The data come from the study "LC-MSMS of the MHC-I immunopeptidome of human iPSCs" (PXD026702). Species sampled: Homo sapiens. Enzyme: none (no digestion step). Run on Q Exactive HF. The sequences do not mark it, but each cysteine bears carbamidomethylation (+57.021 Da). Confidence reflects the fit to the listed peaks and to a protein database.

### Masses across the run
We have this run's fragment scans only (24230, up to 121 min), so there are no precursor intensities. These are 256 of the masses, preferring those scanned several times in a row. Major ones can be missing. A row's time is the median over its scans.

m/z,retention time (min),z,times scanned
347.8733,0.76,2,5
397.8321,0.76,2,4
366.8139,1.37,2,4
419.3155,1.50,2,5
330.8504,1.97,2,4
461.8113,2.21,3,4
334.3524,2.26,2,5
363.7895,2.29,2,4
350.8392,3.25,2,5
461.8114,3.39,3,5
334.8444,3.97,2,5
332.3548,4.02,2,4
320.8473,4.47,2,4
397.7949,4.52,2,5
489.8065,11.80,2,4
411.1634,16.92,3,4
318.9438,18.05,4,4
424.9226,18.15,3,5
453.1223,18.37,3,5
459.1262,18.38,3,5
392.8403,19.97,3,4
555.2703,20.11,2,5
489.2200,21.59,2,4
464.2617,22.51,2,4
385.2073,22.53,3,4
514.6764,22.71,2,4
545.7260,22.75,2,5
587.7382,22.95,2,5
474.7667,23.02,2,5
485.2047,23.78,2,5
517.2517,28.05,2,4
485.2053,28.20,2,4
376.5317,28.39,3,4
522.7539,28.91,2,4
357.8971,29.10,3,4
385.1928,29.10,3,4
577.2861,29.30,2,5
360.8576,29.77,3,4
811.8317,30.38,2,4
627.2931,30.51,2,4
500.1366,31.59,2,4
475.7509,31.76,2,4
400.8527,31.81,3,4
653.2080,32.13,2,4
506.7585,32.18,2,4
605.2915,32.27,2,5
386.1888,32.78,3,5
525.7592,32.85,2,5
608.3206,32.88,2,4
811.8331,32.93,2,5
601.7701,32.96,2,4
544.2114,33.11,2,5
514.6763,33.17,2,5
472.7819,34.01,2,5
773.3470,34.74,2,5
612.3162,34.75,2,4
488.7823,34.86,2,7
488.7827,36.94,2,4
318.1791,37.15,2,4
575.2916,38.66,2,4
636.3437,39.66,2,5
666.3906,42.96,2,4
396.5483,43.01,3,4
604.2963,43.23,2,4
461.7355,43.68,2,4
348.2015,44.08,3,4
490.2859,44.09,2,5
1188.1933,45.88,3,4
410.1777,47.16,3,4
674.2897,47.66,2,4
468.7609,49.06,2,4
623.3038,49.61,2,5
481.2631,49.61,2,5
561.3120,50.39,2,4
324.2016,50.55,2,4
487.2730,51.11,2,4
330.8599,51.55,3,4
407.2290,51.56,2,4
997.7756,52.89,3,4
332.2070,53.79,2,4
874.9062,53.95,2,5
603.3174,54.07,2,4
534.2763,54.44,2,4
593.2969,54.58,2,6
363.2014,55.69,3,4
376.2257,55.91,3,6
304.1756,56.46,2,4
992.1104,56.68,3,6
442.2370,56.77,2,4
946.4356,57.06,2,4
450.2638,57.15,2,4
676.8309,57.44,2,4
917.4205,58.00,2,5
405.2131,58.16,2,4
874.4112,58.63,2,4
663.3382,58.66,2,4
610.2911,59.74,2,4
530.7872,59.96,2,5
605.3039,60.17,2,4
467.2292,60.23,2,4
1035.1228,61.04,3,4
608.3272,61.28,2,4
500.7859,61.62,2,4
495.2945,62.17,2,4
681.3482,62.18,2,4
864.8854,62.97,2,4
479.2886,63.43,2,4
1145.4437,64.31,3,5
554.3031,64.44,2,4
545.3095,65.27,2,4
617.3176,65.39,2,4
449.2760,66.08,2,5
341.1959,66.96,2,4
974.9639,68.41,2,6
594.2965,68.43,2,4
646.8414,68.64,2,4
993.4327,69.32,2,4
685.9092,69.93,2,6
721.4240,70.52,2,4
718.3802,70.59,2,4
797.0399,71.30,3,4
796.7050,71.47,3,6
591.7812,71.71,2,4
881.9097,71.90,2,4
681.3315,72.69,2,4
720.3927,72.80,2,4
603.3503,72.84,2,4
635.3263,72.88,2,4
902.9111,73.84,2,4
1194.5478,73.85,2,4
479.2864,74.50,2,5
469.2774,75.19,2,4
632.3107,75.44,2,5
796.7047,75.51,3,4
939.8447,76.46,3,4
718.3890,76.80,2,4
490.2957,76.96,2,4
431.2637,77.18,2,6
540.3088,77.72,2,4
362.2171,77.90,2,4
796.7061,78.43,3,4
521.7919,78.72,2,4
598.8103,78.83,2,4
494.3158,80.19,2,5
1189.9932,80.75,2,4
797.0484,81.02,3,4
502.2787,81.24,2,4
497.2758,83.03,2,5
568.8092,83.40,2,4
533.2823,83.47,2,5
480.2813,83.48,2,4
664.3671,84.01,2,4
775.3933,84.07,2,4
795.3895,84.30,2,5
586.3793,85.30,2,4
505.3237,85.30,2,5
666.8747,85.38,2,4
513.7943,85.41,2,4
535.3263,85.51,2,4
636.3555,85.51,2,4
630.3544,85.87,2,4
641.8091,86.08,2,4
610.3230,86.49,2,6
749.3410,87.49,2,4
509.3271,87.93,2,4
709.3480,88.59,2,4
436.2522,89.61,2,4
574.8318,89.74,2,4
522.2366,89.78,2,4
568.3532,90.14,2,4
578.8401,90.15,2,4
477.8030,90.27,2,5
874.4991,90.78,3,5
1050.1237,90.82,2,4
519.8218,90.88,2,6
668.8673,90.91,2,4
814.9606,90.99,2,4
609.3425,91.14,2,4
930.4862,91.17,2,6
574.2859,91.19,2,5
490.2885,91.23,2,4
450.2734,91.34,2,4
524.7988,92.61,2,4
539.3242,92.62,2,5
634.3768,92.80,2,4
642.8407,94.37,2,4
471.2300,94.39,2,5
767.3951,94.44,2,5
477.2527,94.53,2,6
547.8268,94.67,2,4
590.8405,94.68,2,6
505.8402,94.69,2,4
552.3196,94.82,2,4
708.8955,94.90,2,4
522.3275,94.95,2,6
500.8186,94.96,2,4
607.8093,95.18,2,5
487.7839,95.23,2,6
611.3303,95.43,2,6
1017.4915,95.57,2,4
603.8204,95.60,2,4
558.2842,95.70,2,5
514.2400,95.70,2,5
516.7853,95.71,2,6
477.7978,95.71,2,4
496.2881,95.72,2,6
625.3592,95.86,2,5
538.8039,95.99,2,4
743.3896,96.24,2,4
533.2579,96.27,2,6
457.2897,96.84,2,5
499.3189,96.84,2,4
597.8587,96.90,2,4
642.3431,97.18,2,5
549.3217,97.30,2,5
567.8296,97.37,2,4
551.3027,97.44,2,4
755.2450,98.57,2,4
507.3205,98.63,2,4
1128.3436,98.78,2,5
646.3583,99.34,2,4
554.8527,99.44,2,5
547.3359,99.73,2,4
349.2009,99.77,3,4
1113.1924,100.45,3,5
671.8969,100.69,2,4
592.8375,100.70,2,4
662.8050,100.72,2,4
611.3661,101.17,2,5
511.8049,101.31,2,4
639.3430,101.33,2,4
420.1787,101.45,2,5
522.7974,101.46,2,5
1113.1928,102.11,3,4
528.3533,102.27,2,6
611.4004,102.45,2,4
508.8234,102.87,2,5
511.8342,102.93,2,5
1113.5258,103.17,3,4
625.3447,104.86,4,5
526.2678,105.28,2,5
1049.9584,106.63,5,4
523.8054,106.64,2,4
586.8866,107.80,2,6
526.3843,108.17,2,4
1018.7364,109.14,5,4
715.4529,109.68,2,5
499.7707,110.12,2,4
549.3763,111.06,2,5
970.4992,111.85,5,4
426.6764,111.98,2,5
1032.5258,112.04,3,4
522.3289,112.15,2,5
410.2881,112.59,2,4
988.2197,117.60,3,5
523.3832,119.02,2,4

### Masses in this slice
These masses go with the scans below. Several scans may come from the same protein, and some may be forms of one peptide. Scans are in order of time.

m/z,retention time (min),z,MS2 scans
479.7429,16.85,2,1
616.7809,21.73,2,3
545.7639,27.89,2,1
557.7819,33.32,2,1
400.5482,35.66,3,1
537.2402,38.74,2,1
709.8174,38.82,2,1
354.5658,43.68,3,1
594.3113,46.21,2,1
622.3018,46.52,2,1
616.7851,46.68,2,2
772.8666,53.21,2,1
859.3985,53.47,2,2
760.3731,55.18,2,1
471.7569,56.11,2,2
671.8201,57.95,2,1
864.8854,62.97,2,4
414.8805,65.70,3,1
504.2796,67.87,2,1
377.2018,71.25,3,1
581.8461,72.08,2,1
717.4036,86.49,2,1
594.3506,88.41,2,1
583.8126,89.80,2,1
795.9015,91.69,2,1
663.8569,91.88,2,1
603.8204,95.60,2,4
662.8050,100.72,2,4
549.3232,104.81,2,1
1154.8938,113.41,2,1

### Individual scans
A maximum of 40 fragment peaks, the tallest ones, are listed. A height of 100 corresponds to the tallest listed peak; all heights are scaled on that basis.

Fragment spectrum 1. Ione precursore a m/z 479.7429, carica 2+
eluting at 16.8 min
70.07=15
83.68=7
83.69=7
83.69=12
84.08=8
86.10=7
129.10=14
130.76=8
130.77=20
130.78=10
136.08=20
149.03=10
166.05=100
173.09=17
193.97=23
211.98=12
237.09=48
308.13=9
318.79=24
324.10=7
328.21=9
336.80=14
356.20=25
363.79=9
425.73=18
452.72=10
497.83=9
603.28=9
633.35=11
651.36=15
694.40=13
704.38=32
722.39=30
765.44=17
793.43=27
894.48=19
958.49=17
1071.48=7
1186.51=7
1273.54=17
Peak labels: {"166.05": "y1 +M[Oxidation]", "237.09": "y2 +A", "308.13": "y3 +A", "603.28": "y6 +PPT", "356.20": "b3 +RQA", "651.36": "b6 +PPT", "722.39": "b7 +A", "793.43": "b8 +A", "173.09": "y2-CH4SO", "633.35": "b6-H2O", "704.38": "b7-H2O", "328.21": "a3", "694.40": "a7", "765.44": "a8", "70.07": "imm. P"}
Rank 1: RQAPPTAAM[Oxidation]
Assignment confidence: almost certain, 99%

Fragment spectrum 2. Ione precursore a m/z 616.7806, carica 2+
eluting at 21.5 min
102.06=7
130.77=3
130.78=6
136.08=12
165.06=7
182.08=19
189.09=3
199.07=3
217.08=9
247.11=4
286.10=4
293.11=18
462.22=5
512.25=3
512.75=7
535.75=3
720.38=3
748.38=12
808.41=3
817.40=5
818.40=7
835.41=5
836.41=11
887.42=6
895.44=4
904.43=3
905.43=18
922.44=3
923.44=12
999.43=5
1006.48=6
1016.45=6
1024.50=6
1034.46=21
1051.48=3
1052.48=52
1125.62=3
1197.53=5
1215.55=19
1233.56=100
Peak labels: {"182.08": "y1 +Y", "748.38": "b6", "835.41": "b7 +S", "922.44": "b8 +S", "1051.48": "b9 +E", "293.11": "y2-H2O", "817.40": "b7-H2O", "904.43": "b8-H2O", "1034.46": "b9-NH3", "720.38": "a6", "102.06": "imm. E", "136.08": "imm. Y"}
Rank 1: RKYNGESSEY
Assignment confidence: highly likely, 90%

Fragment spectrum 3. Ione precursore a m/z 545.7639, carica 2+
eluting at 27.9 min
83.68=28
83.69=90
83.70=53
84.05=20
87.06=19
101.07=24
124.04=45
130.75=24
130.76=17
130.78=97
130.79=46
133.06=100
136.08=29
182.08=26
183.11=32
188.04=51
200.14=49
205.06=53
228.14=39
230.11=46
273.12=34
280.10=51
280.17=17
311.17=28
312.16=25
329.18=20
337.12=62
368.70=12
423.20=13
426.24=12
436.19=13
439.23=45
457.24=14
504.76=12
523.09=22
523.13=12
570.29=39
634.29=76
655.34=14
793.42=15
Peak labels: {"133.06": "y1 +N", "280.10": "y2 +M[Oxidation]", "337.12": "y3 +G", "436.19": "y4 +V", "634.29": "y6 +PT", "228.14": "b2 +QV", "329.18": "b3 +T", "457.24": "b4 +Q", "655.34": "b6 +PT", "273.12": "y3-CH4SO", "570.29": "y6-CH4SO", "311.17": "b3-H2O", "312.16": "b3-NH3", "439.23": "b4-H2O", "793.42": "b8-H2O", "101.07": "a1", "200.14": "a2", "205.06": "int GM[Oxidation]", "230.11": "int TQ", "426.24": "int VTQP", "84.05": "imm. Q-NH3", "87.06": "imm. N"}
Rank 1: QVTQPTVGM[Oxidation]N
Assignment confidence: almost certain, 99%

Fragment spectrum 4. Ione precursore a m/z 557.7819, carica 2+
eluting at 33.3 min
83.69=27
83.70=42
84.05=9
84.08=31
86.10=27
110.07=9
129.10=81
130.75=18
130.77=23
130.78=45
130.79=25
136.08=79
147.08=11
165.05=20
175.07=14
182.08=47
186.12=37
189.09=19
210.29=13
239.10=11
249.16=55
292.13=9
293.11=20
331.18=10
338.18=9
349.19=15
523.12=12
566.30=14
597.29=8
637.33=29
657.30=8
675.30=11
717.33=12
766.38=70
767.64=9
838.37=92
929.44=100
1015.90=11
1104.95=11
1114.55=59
Peak labels: {"182.08": "y1 +Y", "338.18": "y2 +R", "566.30": "y4 +VE", "637.33": "y5 +A", "766.38": "y6 +E", "929.44": "y7 +Y", "186.12": "b2 +GK", "349.19": "b3 +Y", "331.18": "b3-H2O", "1114.55": "p", "84.05": "imm. E-H2O", "84.08": "imm. K-NH3", "136.08": "imm. Y"}
Rank 1: GKYEAVERY
Assignment confidence: almost certain, 99%

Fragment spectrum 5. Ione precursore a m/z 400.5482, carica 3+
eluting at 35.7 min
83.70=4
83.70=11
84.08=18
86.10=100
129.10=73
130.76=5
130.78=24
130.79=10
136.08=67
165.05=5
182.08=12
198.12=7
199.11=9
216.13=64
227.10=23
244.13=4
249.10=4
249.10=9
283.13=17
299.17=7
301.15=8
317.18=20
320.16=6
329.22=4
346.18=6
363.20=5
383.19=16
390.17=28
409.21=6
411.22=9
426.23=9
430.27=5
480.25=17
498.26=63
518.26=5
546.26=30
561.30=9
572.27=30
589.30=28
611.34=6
Peak labels: {"182.08": "y1 +Y", "283.13": "y2 +T", "411.22": "y3 +K", "498.26": "y4 +S", "611.34": "y5 +I", "426.23": "b4", "589.30": "b5 +Y", "480.25": "y4-H2O", "409.21": "b4-NH3", "572.27": "b5-NH3", "561.30": "a5", "198.12": "int SK-H2O", "199.11": "int PE-CO", "216.13": "int SK", "227.10": "int PE", "299.17": "int SKT-H2O", "317.18": "int SKT", "329.22": "int ISK", "390.17": "int PEY", "430.27": "int ISKT", "518.26": "int KPEY", "84.08": "imm. K-NH3", "86.10": "imm. L/I", "136.08": "imm. Y"}
Rank 1: AKPEYISKTY
Assignment confidence: almost certain, 99%

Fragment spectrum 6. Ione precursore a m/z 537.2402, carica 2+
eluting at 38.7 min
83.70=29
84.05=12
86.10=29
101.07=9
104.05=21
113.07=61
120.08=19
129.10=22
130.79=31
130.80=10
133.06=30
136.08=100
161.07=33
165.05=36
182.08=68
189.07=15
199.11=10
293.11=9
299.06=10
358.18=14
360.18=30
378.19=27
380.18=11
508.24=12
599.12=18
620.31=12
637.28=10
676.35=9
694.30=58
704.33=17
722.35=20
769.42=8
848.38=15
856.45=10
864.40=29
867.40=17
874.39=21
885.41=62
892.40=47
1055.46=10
Peak labels: {"182.08": "y1 +Y", "380.18": "y3 +PT", "722.35": "y6 +REG", "885.41": "y7 +Y", "189.07": "b2 +GM", "508.24": "b4 +YR", "637.28": "b5 +E", "694.30": "b6 +G", "892.40": "b8 +PT", "704.33": "y6-H2O", "867.40": "y7-H2O", "874.39": "b8-H2O", "161.07": "a2", "864.40": "a8", "199.11": "int PT", "84.05": "imm. E-H2O", "104.05": "imm. M", "136.08": "imm. Y"}
Rank 1: GMYREGPTY
Assignment confidence: almost certain, 99%

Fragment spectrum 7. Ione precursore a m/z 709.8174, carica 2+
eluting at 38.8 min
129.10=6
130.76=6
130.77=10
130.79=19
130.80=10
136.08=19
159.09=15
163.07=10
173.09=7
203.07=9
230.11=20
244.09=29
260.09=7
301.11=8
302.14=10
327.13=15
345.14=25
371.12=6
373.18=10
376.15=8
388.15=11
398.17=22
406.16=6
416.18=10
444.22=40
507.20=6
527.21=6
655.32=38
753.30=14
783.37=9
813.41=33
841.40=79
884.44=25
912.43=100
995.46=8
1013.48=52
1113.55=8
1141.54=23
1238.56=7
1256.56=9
Peak labels: {"163.07": "y2 +SG", "406.16": "y4 +QD", "507.20": "y5 +T", "373.18": "b3 +RSE", "444.22": "b4 +A", "655.32": "b6 +PN", "841.40": "b7 +W", "912.43": "b8 +A", "1013.48": "b9 +T", "1141.54": "b10 +Q", "1256.56": "b11 +D", "260.09": "y3-H2O", "388.15": "y4-H2O", "995.46": "b9-H2O", "1238.56": "b11-H2O", "813.41": "a7", "884.44": "a8", "1113.55": "a10", "173.09": "int AT", "203.07": "int DS", "230.11": "int TQ", "244.09": "int QD", "327.13": "int TQD-H2O", "345.14": "int TQD", "416.18": "int ATQD", "159.09": "imm. W"}
Rank 1: RSEAPNWATQDSG
Assignment confidence: almost certain, 99%

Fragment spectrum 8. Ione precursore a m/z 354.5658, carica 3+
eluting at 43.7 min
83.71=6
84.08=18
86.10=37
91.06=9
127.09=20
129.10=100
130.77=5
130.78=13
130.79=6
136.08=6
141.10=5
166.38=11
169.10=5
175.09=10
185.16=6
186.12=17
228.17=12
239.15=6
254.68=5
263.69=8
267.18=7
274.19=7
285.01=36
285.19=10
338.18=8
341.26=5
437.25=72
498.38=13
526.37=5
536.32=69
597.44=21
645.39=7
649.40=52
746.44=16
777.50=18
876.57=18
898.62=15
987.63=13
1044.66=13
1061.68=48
Peak labels: {"338.18": "y2 +RY", "437.25": "y3 +V", "536.32": "y4 +V", "649.40": "y5 +L", "777.50": "y6 +K", "876.57": "y7 +V", "186.12": "b2 +GK", "285.19": "b3 +V", "526.37": "b5 +KL", "263.69": "b5++", "987.63": "y8-NH3", "169.10": "b2-NH3", "267.18": "b3-H2O", "254.68": "b5-H2O++", "498.38": "a5", "1061.68": "p", "228.17": "int KV", "341.26": "int VKL", "84.08": "imm. K-NH3", "86.10": "imm. L/I", "136.08": "imm. Y"}
Rank 1: GKVKLVVRY
Assignment confidence: almost certain, 99%

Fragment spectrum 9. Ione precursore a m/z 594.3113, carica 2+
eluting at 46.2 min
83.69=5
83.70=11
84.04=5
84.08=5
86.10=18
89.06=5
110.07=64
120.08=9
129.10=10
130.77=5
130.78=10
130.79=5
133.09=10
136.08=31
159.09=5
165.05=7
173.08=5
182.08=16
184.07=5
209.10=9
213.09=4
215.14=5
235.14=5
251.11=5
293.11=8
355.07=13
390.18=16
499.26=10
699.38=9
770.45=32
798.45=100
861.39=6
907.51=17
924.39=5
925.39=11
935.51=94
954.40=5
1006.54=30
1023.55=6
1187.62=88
Peak labels: {"182.08": "y1 +Y", "390.18": "y3 +HA", "499.26": "b4", "699.38": "b6 +LS", "798.45": "b7 +V", "935.51": "b8 +H", "1006.54": "b9 +A", "770.45": "a7", "907.51": "a8", "1187.62": "p", "209.10": "int HA", "84.04": "imm. Q-NH3", "86.10": "imm. L/I", "110.07": "imm. H", "136.08": "imm. Y"}
Rank 1: RQVDLSVHAY
Assignment confidence: almost certain, 99%

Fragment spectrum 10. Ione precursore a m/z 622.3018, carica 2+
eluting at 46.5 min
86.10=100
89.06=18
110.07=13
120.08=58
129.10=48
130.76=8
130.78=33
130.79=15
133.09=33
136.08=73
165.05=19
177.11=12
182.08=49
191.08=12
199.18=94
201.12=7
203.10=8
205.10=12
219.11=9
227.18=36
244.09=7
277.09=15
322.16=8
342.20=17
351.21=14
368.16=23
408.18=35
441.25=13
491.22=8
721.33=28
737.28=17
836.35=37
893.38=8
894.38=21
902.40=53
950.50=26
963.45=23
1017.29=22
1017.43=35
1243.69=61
Peak labels: {"182.08": "y1 +Y", "902.40": "y8", "1017.43": "y9 +D", "227.18": "b2 +IL", "342.20": "b3 +D", "963.45": "b9", "199.18": "a2", "86.10": "imm. L/I", "110.07": "imm. H", "136.08": "imm. Y"}
Rank 1: ILDPNDHSAVY
Assignment confidence: highly likely, 90%

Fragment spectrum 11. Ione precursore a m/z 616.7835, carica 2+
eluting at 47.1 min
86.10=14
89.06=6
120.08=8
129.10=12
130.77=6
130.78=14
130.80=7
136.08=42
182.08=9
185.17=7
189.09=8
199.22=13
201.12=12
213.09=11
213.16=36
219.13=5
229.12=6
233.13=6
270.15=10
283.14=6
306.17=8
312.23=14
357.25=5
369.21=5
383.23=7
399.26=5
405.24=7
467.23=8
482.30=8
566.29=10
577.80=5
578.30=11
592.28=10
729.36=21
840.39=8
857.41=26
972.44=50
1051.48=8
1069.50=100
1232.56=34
Peak labels: {"182.08": "y1 +Y", "467.23": "y3 +RE", "566.29": "y4 +V", "729.36": "y5 +Y", "857.41": "y6 +Q", "972.44": "y7 +D", "1069.50": "y8 +P", "1051.48": "b8", "840.39": "y6-NH3", "233.13": "a2", "1232.56": "p", "213.09": "int PD", "136.08": "imm. Y"}
Rank 1: YPDQYVREY
Assignment confidence: almost certain, 99%

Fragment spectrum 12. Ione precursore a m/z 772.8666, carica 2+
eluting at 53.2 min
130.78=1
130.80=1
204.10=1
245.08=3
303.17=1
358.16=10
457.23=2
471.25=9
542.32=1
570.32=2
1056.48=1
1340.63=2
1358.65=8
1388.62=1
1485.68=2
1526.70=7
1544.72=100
Peak labels: {"1388.62": "y12", "1056.48": "b9", "1340.63": "b12 +GAR", "471.25": "y4-H2O", "1544.72": "p"}
Rank 1: RPWAEGTEEGARW
Assignment confidence: highly likely, 90%

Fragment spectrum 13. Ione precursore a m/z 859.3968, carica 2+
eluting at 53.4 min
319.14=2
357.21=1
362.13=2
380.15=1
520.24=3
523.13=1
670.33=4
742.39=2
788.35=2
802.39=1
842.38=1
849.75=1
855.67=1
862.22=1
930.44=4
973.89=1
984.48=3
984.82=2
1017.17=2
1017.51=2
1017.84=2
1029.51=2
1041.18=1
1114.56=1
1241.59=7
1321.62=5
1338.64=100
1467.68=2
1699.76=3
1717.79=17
Peak labels: {"319.14": "y2 +HY", "802.39": "y6", "930.44": "y7 +Q", "1029.51": "y8 +V", "1241.59": "y10 +PD", "1338.64": "y11 +P", "1467.68": "y12 +E", "380.15": "b3 +YSE", "788.35": "b7", "1321.62": "y11-NH3", "362.13": "b3-H2O", "1717.79": "p"}
Rank 1: YSEPPDVQQQLNHY
Assignment confidence: almost certain, 99%

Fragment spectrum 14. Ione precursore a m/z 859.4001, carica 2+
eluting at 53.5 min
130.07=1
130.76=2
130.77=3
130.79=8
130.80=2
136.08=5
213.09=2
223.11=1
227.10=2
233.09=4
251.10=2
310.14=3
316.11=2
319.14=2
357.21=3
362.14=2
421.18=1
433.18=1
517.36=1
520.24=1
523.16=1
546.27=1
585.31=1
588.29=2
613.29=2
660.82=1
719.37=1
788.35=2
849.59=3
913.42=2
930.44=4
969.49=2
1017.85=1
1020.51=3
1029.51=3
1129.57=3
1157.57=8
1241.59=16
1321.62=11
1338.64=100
Same precursor as scan 13 and at about the same time. The peaks in common include scan 13's b7, y2, y7, y8, y10 and y11.
Peak labels: {"319.14": "y2 +HY", "433.18": "y3 +N", "546.27": "y4 +L", "930.44": "y7 +QQQ", "1029.51": "y8 +V", "1241.59": "y10 +PD", "1338.64": "y11 +P", "251.10": "b2 +YS", "788.35": "b7", "913.42": "y7-NH3", "1321.62": "y11-NH3", "660.82": "y11-H2O++", "233.09": "b2-H2O", "362.14": "b3-H2O", "223.11": "a2", "213.09": "int PD", "227.10": "int EP", "310.14": "int PPD", "136.08": "imm. Y"}
Rank 1: YSEPPDVQQQLNHY
Assignment confidence: highly likely, 90%

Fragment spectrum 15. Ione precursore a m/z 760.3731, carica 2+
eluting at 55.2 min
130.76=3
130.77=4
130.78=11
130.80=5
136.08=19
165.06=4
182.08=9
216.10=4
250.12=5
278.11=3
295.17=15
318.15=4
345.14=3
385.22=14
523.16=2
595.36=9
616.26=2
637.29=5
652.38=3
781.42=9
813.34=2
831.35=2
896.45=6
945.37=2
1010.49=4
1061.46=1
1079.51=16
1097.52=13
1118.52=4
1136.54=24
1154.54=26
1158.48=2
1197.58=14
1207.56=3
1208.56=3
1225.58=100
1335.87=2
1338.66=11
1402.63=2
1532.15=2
Peak labels: {"182.08": "y1 +Y", "295.17": "y2 +L", "385.22": "b3 +RVE", "595.36": "b5 +PL", "652.38": "b6 +G", "781.42": "b7 +E", "896.45": "b8 +D", "1010.49": "b9 +N", "1097.52": "b10 +S", "1154.54": "b11 +G", "1225.58": "b12 +A", "1338.66": "b13 +L", "1079.51": "b10-H2O", "1136.54": "b11-H2O", "1207.56": "b12-H2O", "1208.56": "b12-NH3", "1197.58": "a12", "216.10": "int SGA", "136.08": "imm. Y"}
Rank 1: RVEPLGEDNSGALY
Assignment confidence: almost certain, 99%

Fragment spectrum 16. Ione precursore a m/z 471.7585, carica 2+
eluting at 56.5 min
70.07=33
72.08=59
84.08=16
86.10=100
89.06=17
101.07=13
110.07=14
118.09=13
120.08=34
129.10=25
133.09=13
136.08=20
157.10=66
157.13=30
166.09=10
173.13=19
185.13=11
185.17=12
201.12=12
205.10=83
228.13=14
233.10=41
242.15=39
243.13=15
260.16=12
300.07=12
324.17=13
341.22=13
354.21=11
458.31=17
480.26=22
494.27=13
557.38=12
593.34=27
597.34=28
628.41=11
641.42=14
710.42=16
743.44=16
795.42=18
Peak labels: {"118.09": "y1 +V", "354.21": "y3 +HV", "597.34": "y6 +GVS", "710.42": "y7 +L", "233.10": "b2 +TM", "205.10": "a2", "324.17": "int VSH", "72.08": "imm. V", "86.10": "imm. L/I", "110.07": "imm. H"}
Rank 1: TMLGVSHVV
Assignment confidence: almost certain, 99%
Probably mixed in: VTDAVALRV, 2+, precursor 472.28. Ions: b2 201.12, y4 458.31, y5 557.38, y6 628.41, y7 743.44

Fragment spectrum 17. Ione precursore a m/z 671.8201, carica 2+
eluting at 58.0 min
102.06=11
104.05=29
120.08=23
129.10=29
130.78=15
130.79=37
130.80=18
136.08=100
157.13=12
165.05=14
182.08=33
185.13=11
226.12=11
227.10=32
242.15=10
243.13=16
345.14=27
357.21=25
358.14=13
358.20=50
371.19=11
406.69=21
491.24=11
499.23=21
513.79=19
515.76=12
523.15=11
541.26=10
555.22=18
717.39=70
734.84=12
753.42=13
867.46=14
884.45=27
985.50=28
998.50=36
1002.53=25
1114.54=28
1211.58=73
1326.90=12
Peak labels: {"182.08": "y1 +Y", "345.14": "y2 +Y", "985.50": "y8", "1114.54": "y9 +E", "1211.58": "y10 +P", "358.14": "b3 +MPE", "884.45": "b8", "998.50": "b9 +N", "491.24": "b9-NH3++", "227.10": "int PE", "541.26": "int PEGEK", "102.06": "imm. E", "104.05": "imm. M", "136.08": "imm. Y"}
Rank 1: MPEGEKLVNYY
Assignment confidence: almost certain, 99%

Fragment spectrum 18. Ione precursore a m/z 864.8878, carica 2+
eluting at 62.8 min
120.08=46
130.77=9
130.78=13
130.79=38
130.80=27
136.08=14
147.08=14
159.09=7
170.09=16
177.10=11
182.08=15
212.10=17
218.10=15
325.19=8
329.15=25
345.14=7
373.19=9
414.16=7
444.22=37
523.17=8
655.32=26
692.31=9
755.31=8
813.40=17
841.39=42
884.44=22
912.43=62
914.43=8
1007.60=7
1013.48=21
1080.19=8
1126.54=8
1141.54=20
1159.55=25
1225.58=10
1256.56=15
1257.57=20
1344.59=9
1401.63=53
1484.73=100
Against scan 7, the neutral mass is about 310.14 Da heavier. The peaks in common include that scan's b3, b4, b6, b7, b8, b9, b10 and b11.
Peak labels: {"182.08": "y1 +Y", "329.15": "y2 +F", "373.19": "b3 +RSE", "444.22": "b4 +A", "655.32": "b6 +PN", "841.39": "b7 +W", "912.43": "b8 +A", "1013.48": "b9 +T", "1141.54": "b10 +Q", "1256.56": "b11 +D", "813.40": "a7", "884.44": "a8", "212.10": "int PN", "345.14": "int TQD", "120.08": "imm. F", "136.08": "imm. Y", "159.09": "imm. W", "1257.57": "b11 iso1"}
Rank 1: RSEAPNWATQDSGFY
Assignment confidence: almost certain, 99%

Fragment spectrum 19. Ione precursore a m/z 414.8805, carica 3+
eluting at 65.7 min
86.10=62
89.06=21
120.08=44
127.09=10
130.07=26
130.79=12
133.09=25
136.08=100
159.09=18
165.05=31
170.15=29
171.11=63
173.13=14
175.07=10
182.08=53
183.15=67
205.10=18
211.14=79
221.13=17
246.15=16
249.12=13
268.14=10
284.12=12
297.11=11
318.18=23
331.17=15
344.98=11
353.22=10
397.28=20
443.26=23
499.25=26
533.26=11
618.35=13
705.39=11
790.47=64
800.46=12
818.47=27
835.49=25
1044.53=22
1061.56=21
Peak labels: {"182.08": "y1 +Y", "297.11": "y2 +D", "618.35": "b4", "705.39": "b5 +S", "818.47": "b6 +L", "1061.56": "b8 +QD", "800.46": "b6-H2O", "1044.53": "b8-NH3", "790.47": "a6", "86.10": "imm. L/I", "120.08": "imm. F", "136.08": "imm. Y", "159.09": "imm. W"}
Rank 1: RKFWSLQDY
Assignment confidence: almost certain, 99%

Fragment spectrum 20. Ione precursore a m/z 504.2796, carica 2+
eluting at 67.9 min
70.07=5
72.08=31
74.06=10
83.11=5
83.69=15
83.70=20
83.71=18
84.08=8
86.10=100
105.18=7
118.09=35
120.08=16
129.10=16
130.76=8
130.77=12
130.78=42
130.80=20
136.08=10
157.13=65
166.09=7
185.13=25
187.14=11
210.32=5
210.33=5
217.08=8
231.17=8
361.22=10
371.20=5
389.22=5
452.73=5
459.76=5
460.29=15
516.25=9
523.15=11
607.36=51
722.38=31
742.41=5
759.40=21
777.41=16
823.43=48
Peak labels: {"118.09": "y1 +V", "361.22": "y3 +RS", "460.29": "y4 +V", "607.36": "y5 +F", "722.38": "y6 +D", "823.43": "y7 +T", "185.13": "b2 +AL", "459.76": "y8-H2O++", "157.13": "a2", "217.08": "int TD", "72.08": "imm. V", "74.06": "imm. T", "86.10": "imm. L/I", "120.08": "imm. F"}
Rank 1: ALTDFVRSV
Assignment confidence: almost certain, 99%

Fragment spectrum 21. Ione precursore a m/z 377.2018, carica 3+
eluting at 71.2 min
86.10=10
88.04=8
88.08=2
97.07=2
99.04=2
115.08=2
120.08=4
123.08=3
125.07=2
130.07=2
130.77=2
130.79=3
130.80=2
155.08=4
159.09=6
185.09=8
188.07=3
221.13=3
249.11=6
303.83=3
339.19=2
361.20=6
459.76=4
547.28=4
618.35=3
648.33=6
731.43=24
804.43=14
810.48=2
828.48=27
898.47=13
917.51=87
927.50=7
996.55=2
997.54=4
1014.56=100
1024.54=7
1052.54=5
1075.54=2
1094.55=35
Peak labels: {"361.20": "y2 +RW", "547.28": "y3 +W", "648.33": "y4 +T", "804.43": "y5 +R", "917.51": "y6 +L", "1014.56": "y7 +P", "996.55": "y7-H2O", "997.54": "y7-NH3", "88.04": "a1", "185.09": "a2", "810.48": "int PLRTWR", "86.10": "imm. L/I", "159.09": "imm. W"}
Rank 1: DPLRTWRW
Assignment confidence: almost certain, 99%

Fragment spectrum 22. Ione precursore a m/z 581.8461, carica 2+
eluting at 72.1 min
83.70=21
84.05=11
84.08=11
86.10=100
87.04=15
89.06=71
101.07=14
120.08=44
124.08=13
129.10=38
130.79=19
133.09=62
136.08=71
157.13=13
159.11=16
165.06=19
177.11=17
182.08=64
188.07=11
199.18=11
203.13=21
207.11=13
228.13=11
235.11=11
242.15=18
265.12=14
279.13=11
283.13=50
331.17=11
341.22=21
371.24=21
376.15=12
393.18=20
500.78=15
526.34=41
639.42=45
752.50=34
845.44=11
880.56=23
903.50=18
Peak labels: {"182.08": "y1 +Y", "283.13": "y2 +T", "526.34": "b5", "639.42": "b6 +L", "752.50": "b7 +L", "880.56": "b8 +Q", "265.12": "y2-H2O", "393.18": "y3-H2O", "228.13": "int IN", "242.15": "int LQ", "341.22": "int INI", "84.05": "imm. Q-NH3", "84.08": "imm. K-NH3", "86.10": "imm. L/I", "101.07": "imm. Q", "136.08": "imm. Y"}
Rank 1: GKINILLQTY
Assignment confidence: almost certain, 99%

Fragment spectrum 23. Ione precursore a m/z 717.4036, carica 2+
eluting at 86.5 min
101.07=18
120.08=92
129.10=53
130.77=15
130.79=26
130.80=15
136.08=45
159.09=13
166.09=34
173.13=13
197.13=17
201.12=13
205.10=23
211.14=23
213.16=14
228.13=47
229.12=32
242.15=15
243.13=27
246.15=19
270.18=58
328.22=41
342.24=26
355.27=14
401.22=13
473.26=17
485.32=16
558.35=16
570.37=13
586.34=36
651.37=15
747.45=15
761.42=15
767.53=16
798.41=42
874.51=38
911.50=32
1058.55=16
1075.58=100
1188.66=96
Peak labels: {"246.15": "y2 +QV", "355.27": "b3 +KLL", "761.42": "b7", "874.51": "b8 +L", "1075.58": "b10 +SN", "1188.66": "b11 +L", "228.13": "y2-H2O", "229.12": "y2-NH3", "1058.55": "b10-NH3", "101.07": "imm. Q", "120.08": "imm. F"}
Rank 1: KLLDFGSLSNLQV
Assignment confidence: highly likely, 90%

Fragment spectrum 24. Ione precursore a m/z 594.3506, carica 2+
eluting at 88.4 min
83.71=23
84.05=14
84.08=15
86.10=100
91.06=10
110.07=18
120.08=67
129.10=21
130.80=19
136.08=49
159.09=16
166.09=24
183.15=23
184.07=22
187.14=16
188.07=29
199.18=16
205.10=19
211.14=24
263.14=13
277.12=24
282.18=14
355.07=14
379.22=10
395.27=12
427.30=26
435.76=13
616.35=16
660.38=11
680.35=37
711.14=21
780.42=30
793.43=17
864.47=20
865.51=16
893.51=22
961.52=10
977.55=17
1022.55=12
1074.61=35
Peak labels: {"205.10": "y1 +W", "680.35": "y6", "793.43": "y7 +L", "864.47": "y8 +A", "977.55": "y9 +L", "1074.61": "y10 +P", "211.14": "b2 +LP", "395.27": "b4 +LA", "435.76": "b9++", "183.15": "a2", "282.18": "int PLA", "86.10": "imm. L/I", "110.07": "imm. H", "159.09": "imm. W"}
Rank 1: LPLALPAHGLW
Assignment confidence: almost certain, 99%

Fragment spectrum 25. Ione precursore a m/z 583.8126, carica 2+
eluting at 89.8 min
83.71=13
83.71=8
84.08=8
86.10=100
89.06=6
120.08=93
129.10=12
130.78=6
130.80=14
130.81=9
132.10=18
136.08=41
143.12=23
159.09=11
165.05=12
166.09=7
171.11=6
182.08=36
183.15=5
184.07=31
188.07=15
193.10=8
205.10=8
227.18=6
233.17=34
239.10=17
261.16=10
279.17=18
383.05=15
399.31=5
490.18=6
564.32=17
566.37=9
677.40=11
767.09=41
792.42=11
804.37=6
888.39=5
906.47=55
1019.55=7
Peak labels: {"132.10": "y1 +I", "564.32": "y4 +FER", "677.40": "y5 +I", "792.42": "y6 +D", "906.47": "y7 +N", "1019.55": "y8 +L", "261.16": "b2 +FL", "233.17": "a2", "86.10": "imm. L/I", "120.08": "imm. F"}
Rank 1: FLNDIFERI
Assignment confidence: almost certain, 99%

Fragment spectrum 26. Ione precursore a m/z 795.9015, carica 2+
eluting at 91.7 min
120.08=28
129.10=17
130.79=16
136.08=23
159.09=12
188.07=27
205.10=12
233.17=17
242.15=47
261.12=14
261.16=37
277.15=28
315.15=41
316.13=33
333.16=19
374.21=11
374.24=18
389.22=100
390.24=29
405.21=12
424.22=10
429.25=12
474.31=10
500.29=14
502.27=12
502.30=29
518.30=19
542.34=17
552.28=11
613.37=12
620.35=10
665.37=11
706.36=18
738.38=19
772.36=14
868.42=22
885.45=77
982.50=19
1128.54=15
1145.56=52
Peak labels: {"205.10": "y1 +W", "333.16": "y2 +Q", "706.36": "y5 +PYL", "738.38": "b7", "885.45": "b8 +F", "982.50": "b9 +P", "1145.56": "b10 +Y", "315.15": "y2-H2O", "316.13": "y2-NH3", "868.42": "b8-NH3", "1128.54": "b10-NH3", "374.21": "int PYL", "405.21": "int YLQ", "502.27": "int PYLQ", "120.08": "imm. F", "136.08": "imm. Y", "159.09": "imm. W"}
Rank 1: LPVEQGNFPYLQW
Assignment confidence: almost certain, 99%

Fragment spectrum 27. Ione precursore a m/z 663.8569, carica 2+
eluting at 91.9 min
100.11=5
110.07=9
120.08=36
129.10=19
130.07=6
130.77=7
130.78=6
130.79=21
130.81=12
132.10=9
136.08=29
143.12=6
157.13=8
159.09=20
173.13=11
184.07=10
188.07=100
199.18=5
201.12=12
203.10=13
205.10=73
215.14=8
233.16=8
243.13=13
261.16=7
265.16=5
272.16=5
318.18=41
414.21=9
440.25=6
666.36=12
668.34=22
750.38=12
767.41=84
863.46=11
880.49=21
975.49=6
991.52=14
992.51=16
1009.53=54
Peak labels: {"205.10": "y1 +W", "318.18": "y2 +L", "440.25": "b4", "668.34": "b6 +NN", "767.41": "b7 +V", "880.49": "b8 +L", "1009.53": "b9 +E", "750.38": "b7-NH3", "863.46": "b8-NH3", "991.52": "b9-H2O", "992.51": "b9-NH3", "215.14": "int LE-CO", "243.13": "int LE", "666.36": "int PIQNNV", "159.09": "imm. W"}
Rank 1: TPIQNNVLELW
Assignment confidence: almost certain, 99%

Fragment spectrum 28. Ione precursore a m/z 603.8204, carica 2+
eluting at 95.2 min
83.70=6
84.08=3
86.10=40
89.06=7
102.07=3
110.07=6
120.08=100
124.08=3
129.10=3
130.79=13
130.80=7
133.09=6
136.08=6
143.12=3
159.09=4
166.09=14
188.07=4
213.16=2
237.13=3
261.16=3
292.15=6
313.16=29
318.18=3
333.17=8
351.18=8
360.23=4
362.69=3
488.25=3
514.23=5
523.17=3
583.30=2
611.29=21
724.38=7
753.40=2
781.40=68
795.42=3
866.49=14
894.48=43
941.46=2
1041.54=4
Peak labels: {"166.09": "y1 +F", "313.16": "y2 +F", "237.13": "b2 +HV", "351.18": "b3 +N", "611.29": "b5 +PY", "724.38": "b6 +I", "362.69": "b6++", "781.40": "b7 +G", "894.48": "b8 +L", "1041.54": "b9 +F", "333.17": "b3-H2O", "583.30": "a5", "753.40": "a7", "866.49": "a8", "261.16": "int LF", "318.18": "int GLF", "488.25": "int NPYI", "86.10": "imm. L/I", "110.07": "imm. H", "120.08": "imm. F", "136.08": "imm. Y"}
Rank 1: HVNPYIGLFF
Assignment confidence: almost certain, 99%

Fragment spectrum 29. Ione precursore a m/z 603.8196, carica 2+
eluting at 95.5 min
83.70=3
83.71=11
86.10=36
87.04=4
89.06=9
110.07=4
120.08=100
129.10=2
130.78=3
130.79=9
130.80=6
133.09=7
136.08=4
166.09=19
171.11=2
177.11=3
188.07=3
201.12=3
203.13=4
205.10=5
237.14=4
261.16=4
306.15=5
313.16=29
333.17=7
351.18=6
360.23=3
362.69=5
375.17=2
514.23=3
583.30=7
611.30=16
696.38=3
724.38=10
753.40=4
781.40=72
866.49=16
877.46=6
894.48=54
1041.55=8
The same precursor as scan 28 and at about the same time. Recurring here: scan 28's b5, b6, b6++, b7, b8, b9, y1 and y2.
Peak labels: {"166.09": "y1 +F", "313.16": "y2 +F", "237.14": "b2 +HV", "351.18": "b3 +N", "611.30": "b5 +PY", "306.15": "b5++", "724.38": "b6 +I", "362.69": "b6++", "781.40": "b7 +G", "894.48": "b8 +L", "1041.55": "b9 +F", "333.17": "b3-H2O", "877.46": "b8-NH3", "583.30": "a5", "696.38": "a6", "753.40": "a7", "866.49": "a8", "171.11": "int IG", "261.16": "int LF", "375.17": "int NPY", "86.10": "imm. L/I", "110.07": "imm. H", "120.08": "imm. F", "136.08": "imm. Y"}
Rank 1: HVNPYIGLFF
Assignment confidence: almost certain, 99%

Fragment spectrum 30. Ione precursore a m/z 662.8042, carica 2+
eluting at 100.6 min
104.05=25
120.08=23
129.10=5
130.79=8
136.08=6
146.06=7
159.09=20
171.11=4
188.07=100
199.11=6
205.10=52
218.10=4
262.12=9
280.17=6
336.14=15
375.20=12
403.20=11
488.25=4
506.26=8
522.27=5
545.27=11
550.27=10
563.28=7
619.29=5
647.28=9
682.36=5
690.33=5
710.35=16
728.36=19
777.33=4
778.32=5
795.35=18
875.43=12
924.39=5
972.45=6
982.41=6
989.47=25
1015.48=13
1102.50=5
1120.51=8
Peak labels: {"205.10": "y1 +W", "336.14": "y2 +M", "728.36": "b7", "875.43": "b8 +F", "989.47": "b9 +N", "1120.51": "b10 +M", "982.41": "y8-NH3", "506.26": "b5-H2O", "563.28": "b6-H2O", "710.35": "b7-H2O", "972.45": "b9-NH3", "1102.50": "b10-H2O", "199.11": "a2", "262.12": "int FN", "403.20": "int PTGF", "550.27": "int PTGFF", "104.05": "imm. M", "120.08": "imm. F", "159.09": "imm. W"}
Rank 1: EPVPTGFFNMW
Assignment confidence: highly likely, 90%

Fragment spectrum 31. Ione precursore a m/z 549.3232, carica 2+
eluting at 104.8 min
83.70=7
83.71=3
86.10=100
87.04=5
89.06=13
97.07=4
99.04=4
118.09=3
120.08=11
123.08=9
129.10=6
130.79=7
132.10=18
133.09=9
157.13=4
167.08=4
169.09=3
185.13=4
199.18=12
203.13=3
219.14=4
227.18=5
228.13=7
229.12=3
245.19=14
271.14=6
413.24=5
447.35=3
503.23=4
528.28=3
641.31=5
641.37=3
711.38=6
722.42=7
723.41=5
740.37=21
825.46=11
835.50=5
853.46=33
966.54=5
Peak labels: {"132.10": "y1 +L", "245.19": "y2 +L", "641.31": "b5", "740.37": "b6 +V", "853.46": "b7 +L", "966.54": "b8 +L", "227.18": "y2-H2O", "825.46": "a7", "229.12": "int EV", "86.10": "imm. L/I"}
Rank 1: [Gln->pyro-Glu]-QLMREVLLL
Assignment confidence: highly likely, 85%

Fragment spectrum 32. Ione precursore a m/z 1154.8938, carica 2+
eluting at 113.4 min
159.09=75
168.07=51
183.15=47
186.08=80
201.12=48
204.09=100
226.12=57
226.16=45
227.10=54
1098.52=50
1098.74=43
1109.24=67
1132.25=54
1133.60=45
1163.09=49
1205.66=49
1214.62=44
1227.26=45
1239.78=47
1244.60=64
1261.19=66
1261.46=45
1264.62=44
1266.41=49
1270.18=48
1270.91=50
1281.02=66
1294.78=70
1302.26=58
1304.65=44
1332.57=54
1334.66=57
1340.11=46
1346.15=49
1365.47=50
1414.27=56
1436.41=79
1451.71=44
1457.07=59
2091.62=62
Peak labels: no ion series assigned
Rank 1: unassigned

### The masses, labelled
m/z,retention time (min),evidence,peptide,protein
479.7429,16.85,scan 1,RQAPPTAAM[Oxidation],ZNF462
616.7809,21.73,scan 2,RKYNGESSEY,CECR2
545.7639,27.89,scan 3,QVTQPTVGM[Oxidation]N,RPS17
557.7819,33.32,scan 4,GKYEAVERY,KLC4
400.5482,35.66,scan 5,AKPEYISKTY,GNL2
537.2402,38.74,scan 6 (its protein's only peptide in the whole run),GMYREGPTY,ETV1 (rests on one peptide)
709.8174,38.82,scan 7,RSEAPNWATQDSG,EIF3E
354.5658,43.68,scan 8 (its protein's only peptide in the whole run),GKVKLVVRY,LIN7C (rests on one peptide)
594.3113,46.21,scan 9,RQVDLSVHAY,DTX3L
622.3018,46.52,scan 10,ILDPNDHSAVY,ZNF462
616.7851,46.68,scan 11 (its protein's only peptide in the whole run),YPDQYVREY,PIK3CB (rests on one peptide)
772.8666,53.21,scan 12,RPWAEGTEEGARW,OS9
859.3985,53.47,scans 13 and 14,YSEPPDVQQQLNHY,ZNF462
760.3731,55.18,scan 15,RVEPLGEDNSGALY,CECR2
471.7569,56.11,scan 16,TMLGVSHVV,ACTL6A
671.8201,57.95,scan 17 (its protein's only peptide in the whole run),MPEGEKLVNYY,TBC1D9B (rests on one peptide)
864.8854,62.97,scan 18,RSEAPNWATQDSGFY,EIF3E
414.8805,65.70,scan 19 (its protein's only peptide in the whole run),RKFWSLQDY,THOC1 (rests on one peptide)
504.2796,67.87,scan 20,ALTDFVRSV,CUTA
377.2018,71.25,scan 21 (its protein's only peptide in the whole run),DPLRTWRW,TLCD1 (rests on one peptide)
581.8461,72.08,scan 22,GKINILLQTY,ASCC3
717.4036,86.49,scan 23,KLLDFGSLSNLQV,RPS17
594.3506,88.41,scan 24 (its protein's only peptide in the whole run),LPLALPAHGLW,NAB2 (rests on one peptide)
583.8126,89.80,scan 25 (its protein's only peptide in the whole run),FLNDIFERI,H2BC20P (or a close relative) (rests on one peptide)
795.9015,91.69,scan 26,LPVEQGNFPYLQW,CUTA
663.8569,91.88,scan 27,TPIQNNVLELW,BTAF1
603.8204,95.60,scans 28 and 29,HVNPYIGLFF,ASCC3
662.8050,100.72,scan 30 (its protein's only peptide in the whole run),EPVPTGFFNMW,WDR41 (rests on one peptide)
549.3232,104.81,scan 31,[Gln->pyro-Glu]-QLMREVLLL,DTX3L
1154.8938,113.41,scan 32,unknown,-

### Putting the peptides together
- Scans 1, 10, 13 and 14: 3 peptides of Zinc finger protein 462 (ZNF462, Q96JM2). These scans cover residues 876-886, 1148-1156 and 2146-2159 of its 2506 residues.
- Scans 2 and 15: 2 peptides of Chromatin remodeling regulator CECR2 (CECR2, Q9BXF3). These scans cover residues 143-156 and 511-520 of its 1484 residues.
- Scans 3 and 23: 2 peptides of Small ribosomal subunit protein eS17 (RPS17, P08708). These scans cover residues 107-127 of its 135 residues.
- Scans 7 and 18: 2 peptides of Eukaryotic translation initiation factor 3 subunit E (EIF3E, P60228). These scans cover residues 431-445 of its 445 residues.
- Scans 9 and 31: 2 peptides of E3 ubiquitin-protein ligase DTX3L (DTX3L, Q8TDB6). These scans cover residues 425-434 and 447-455 of its 740 residues.
- Scans 20 and 26: 2 peptides of Protein CutA (CUTA, O60888). These scans cover residues 132-140 and 151-163 of its 179 residues.
- Scans 22, 28 and 29: 2 peptides of Activating signal cointegrator 1 complex subunit 3 (ASCC3, Q8N3C0). These scans cover residues 662-671 and 1055-1064 of its 2202 residues.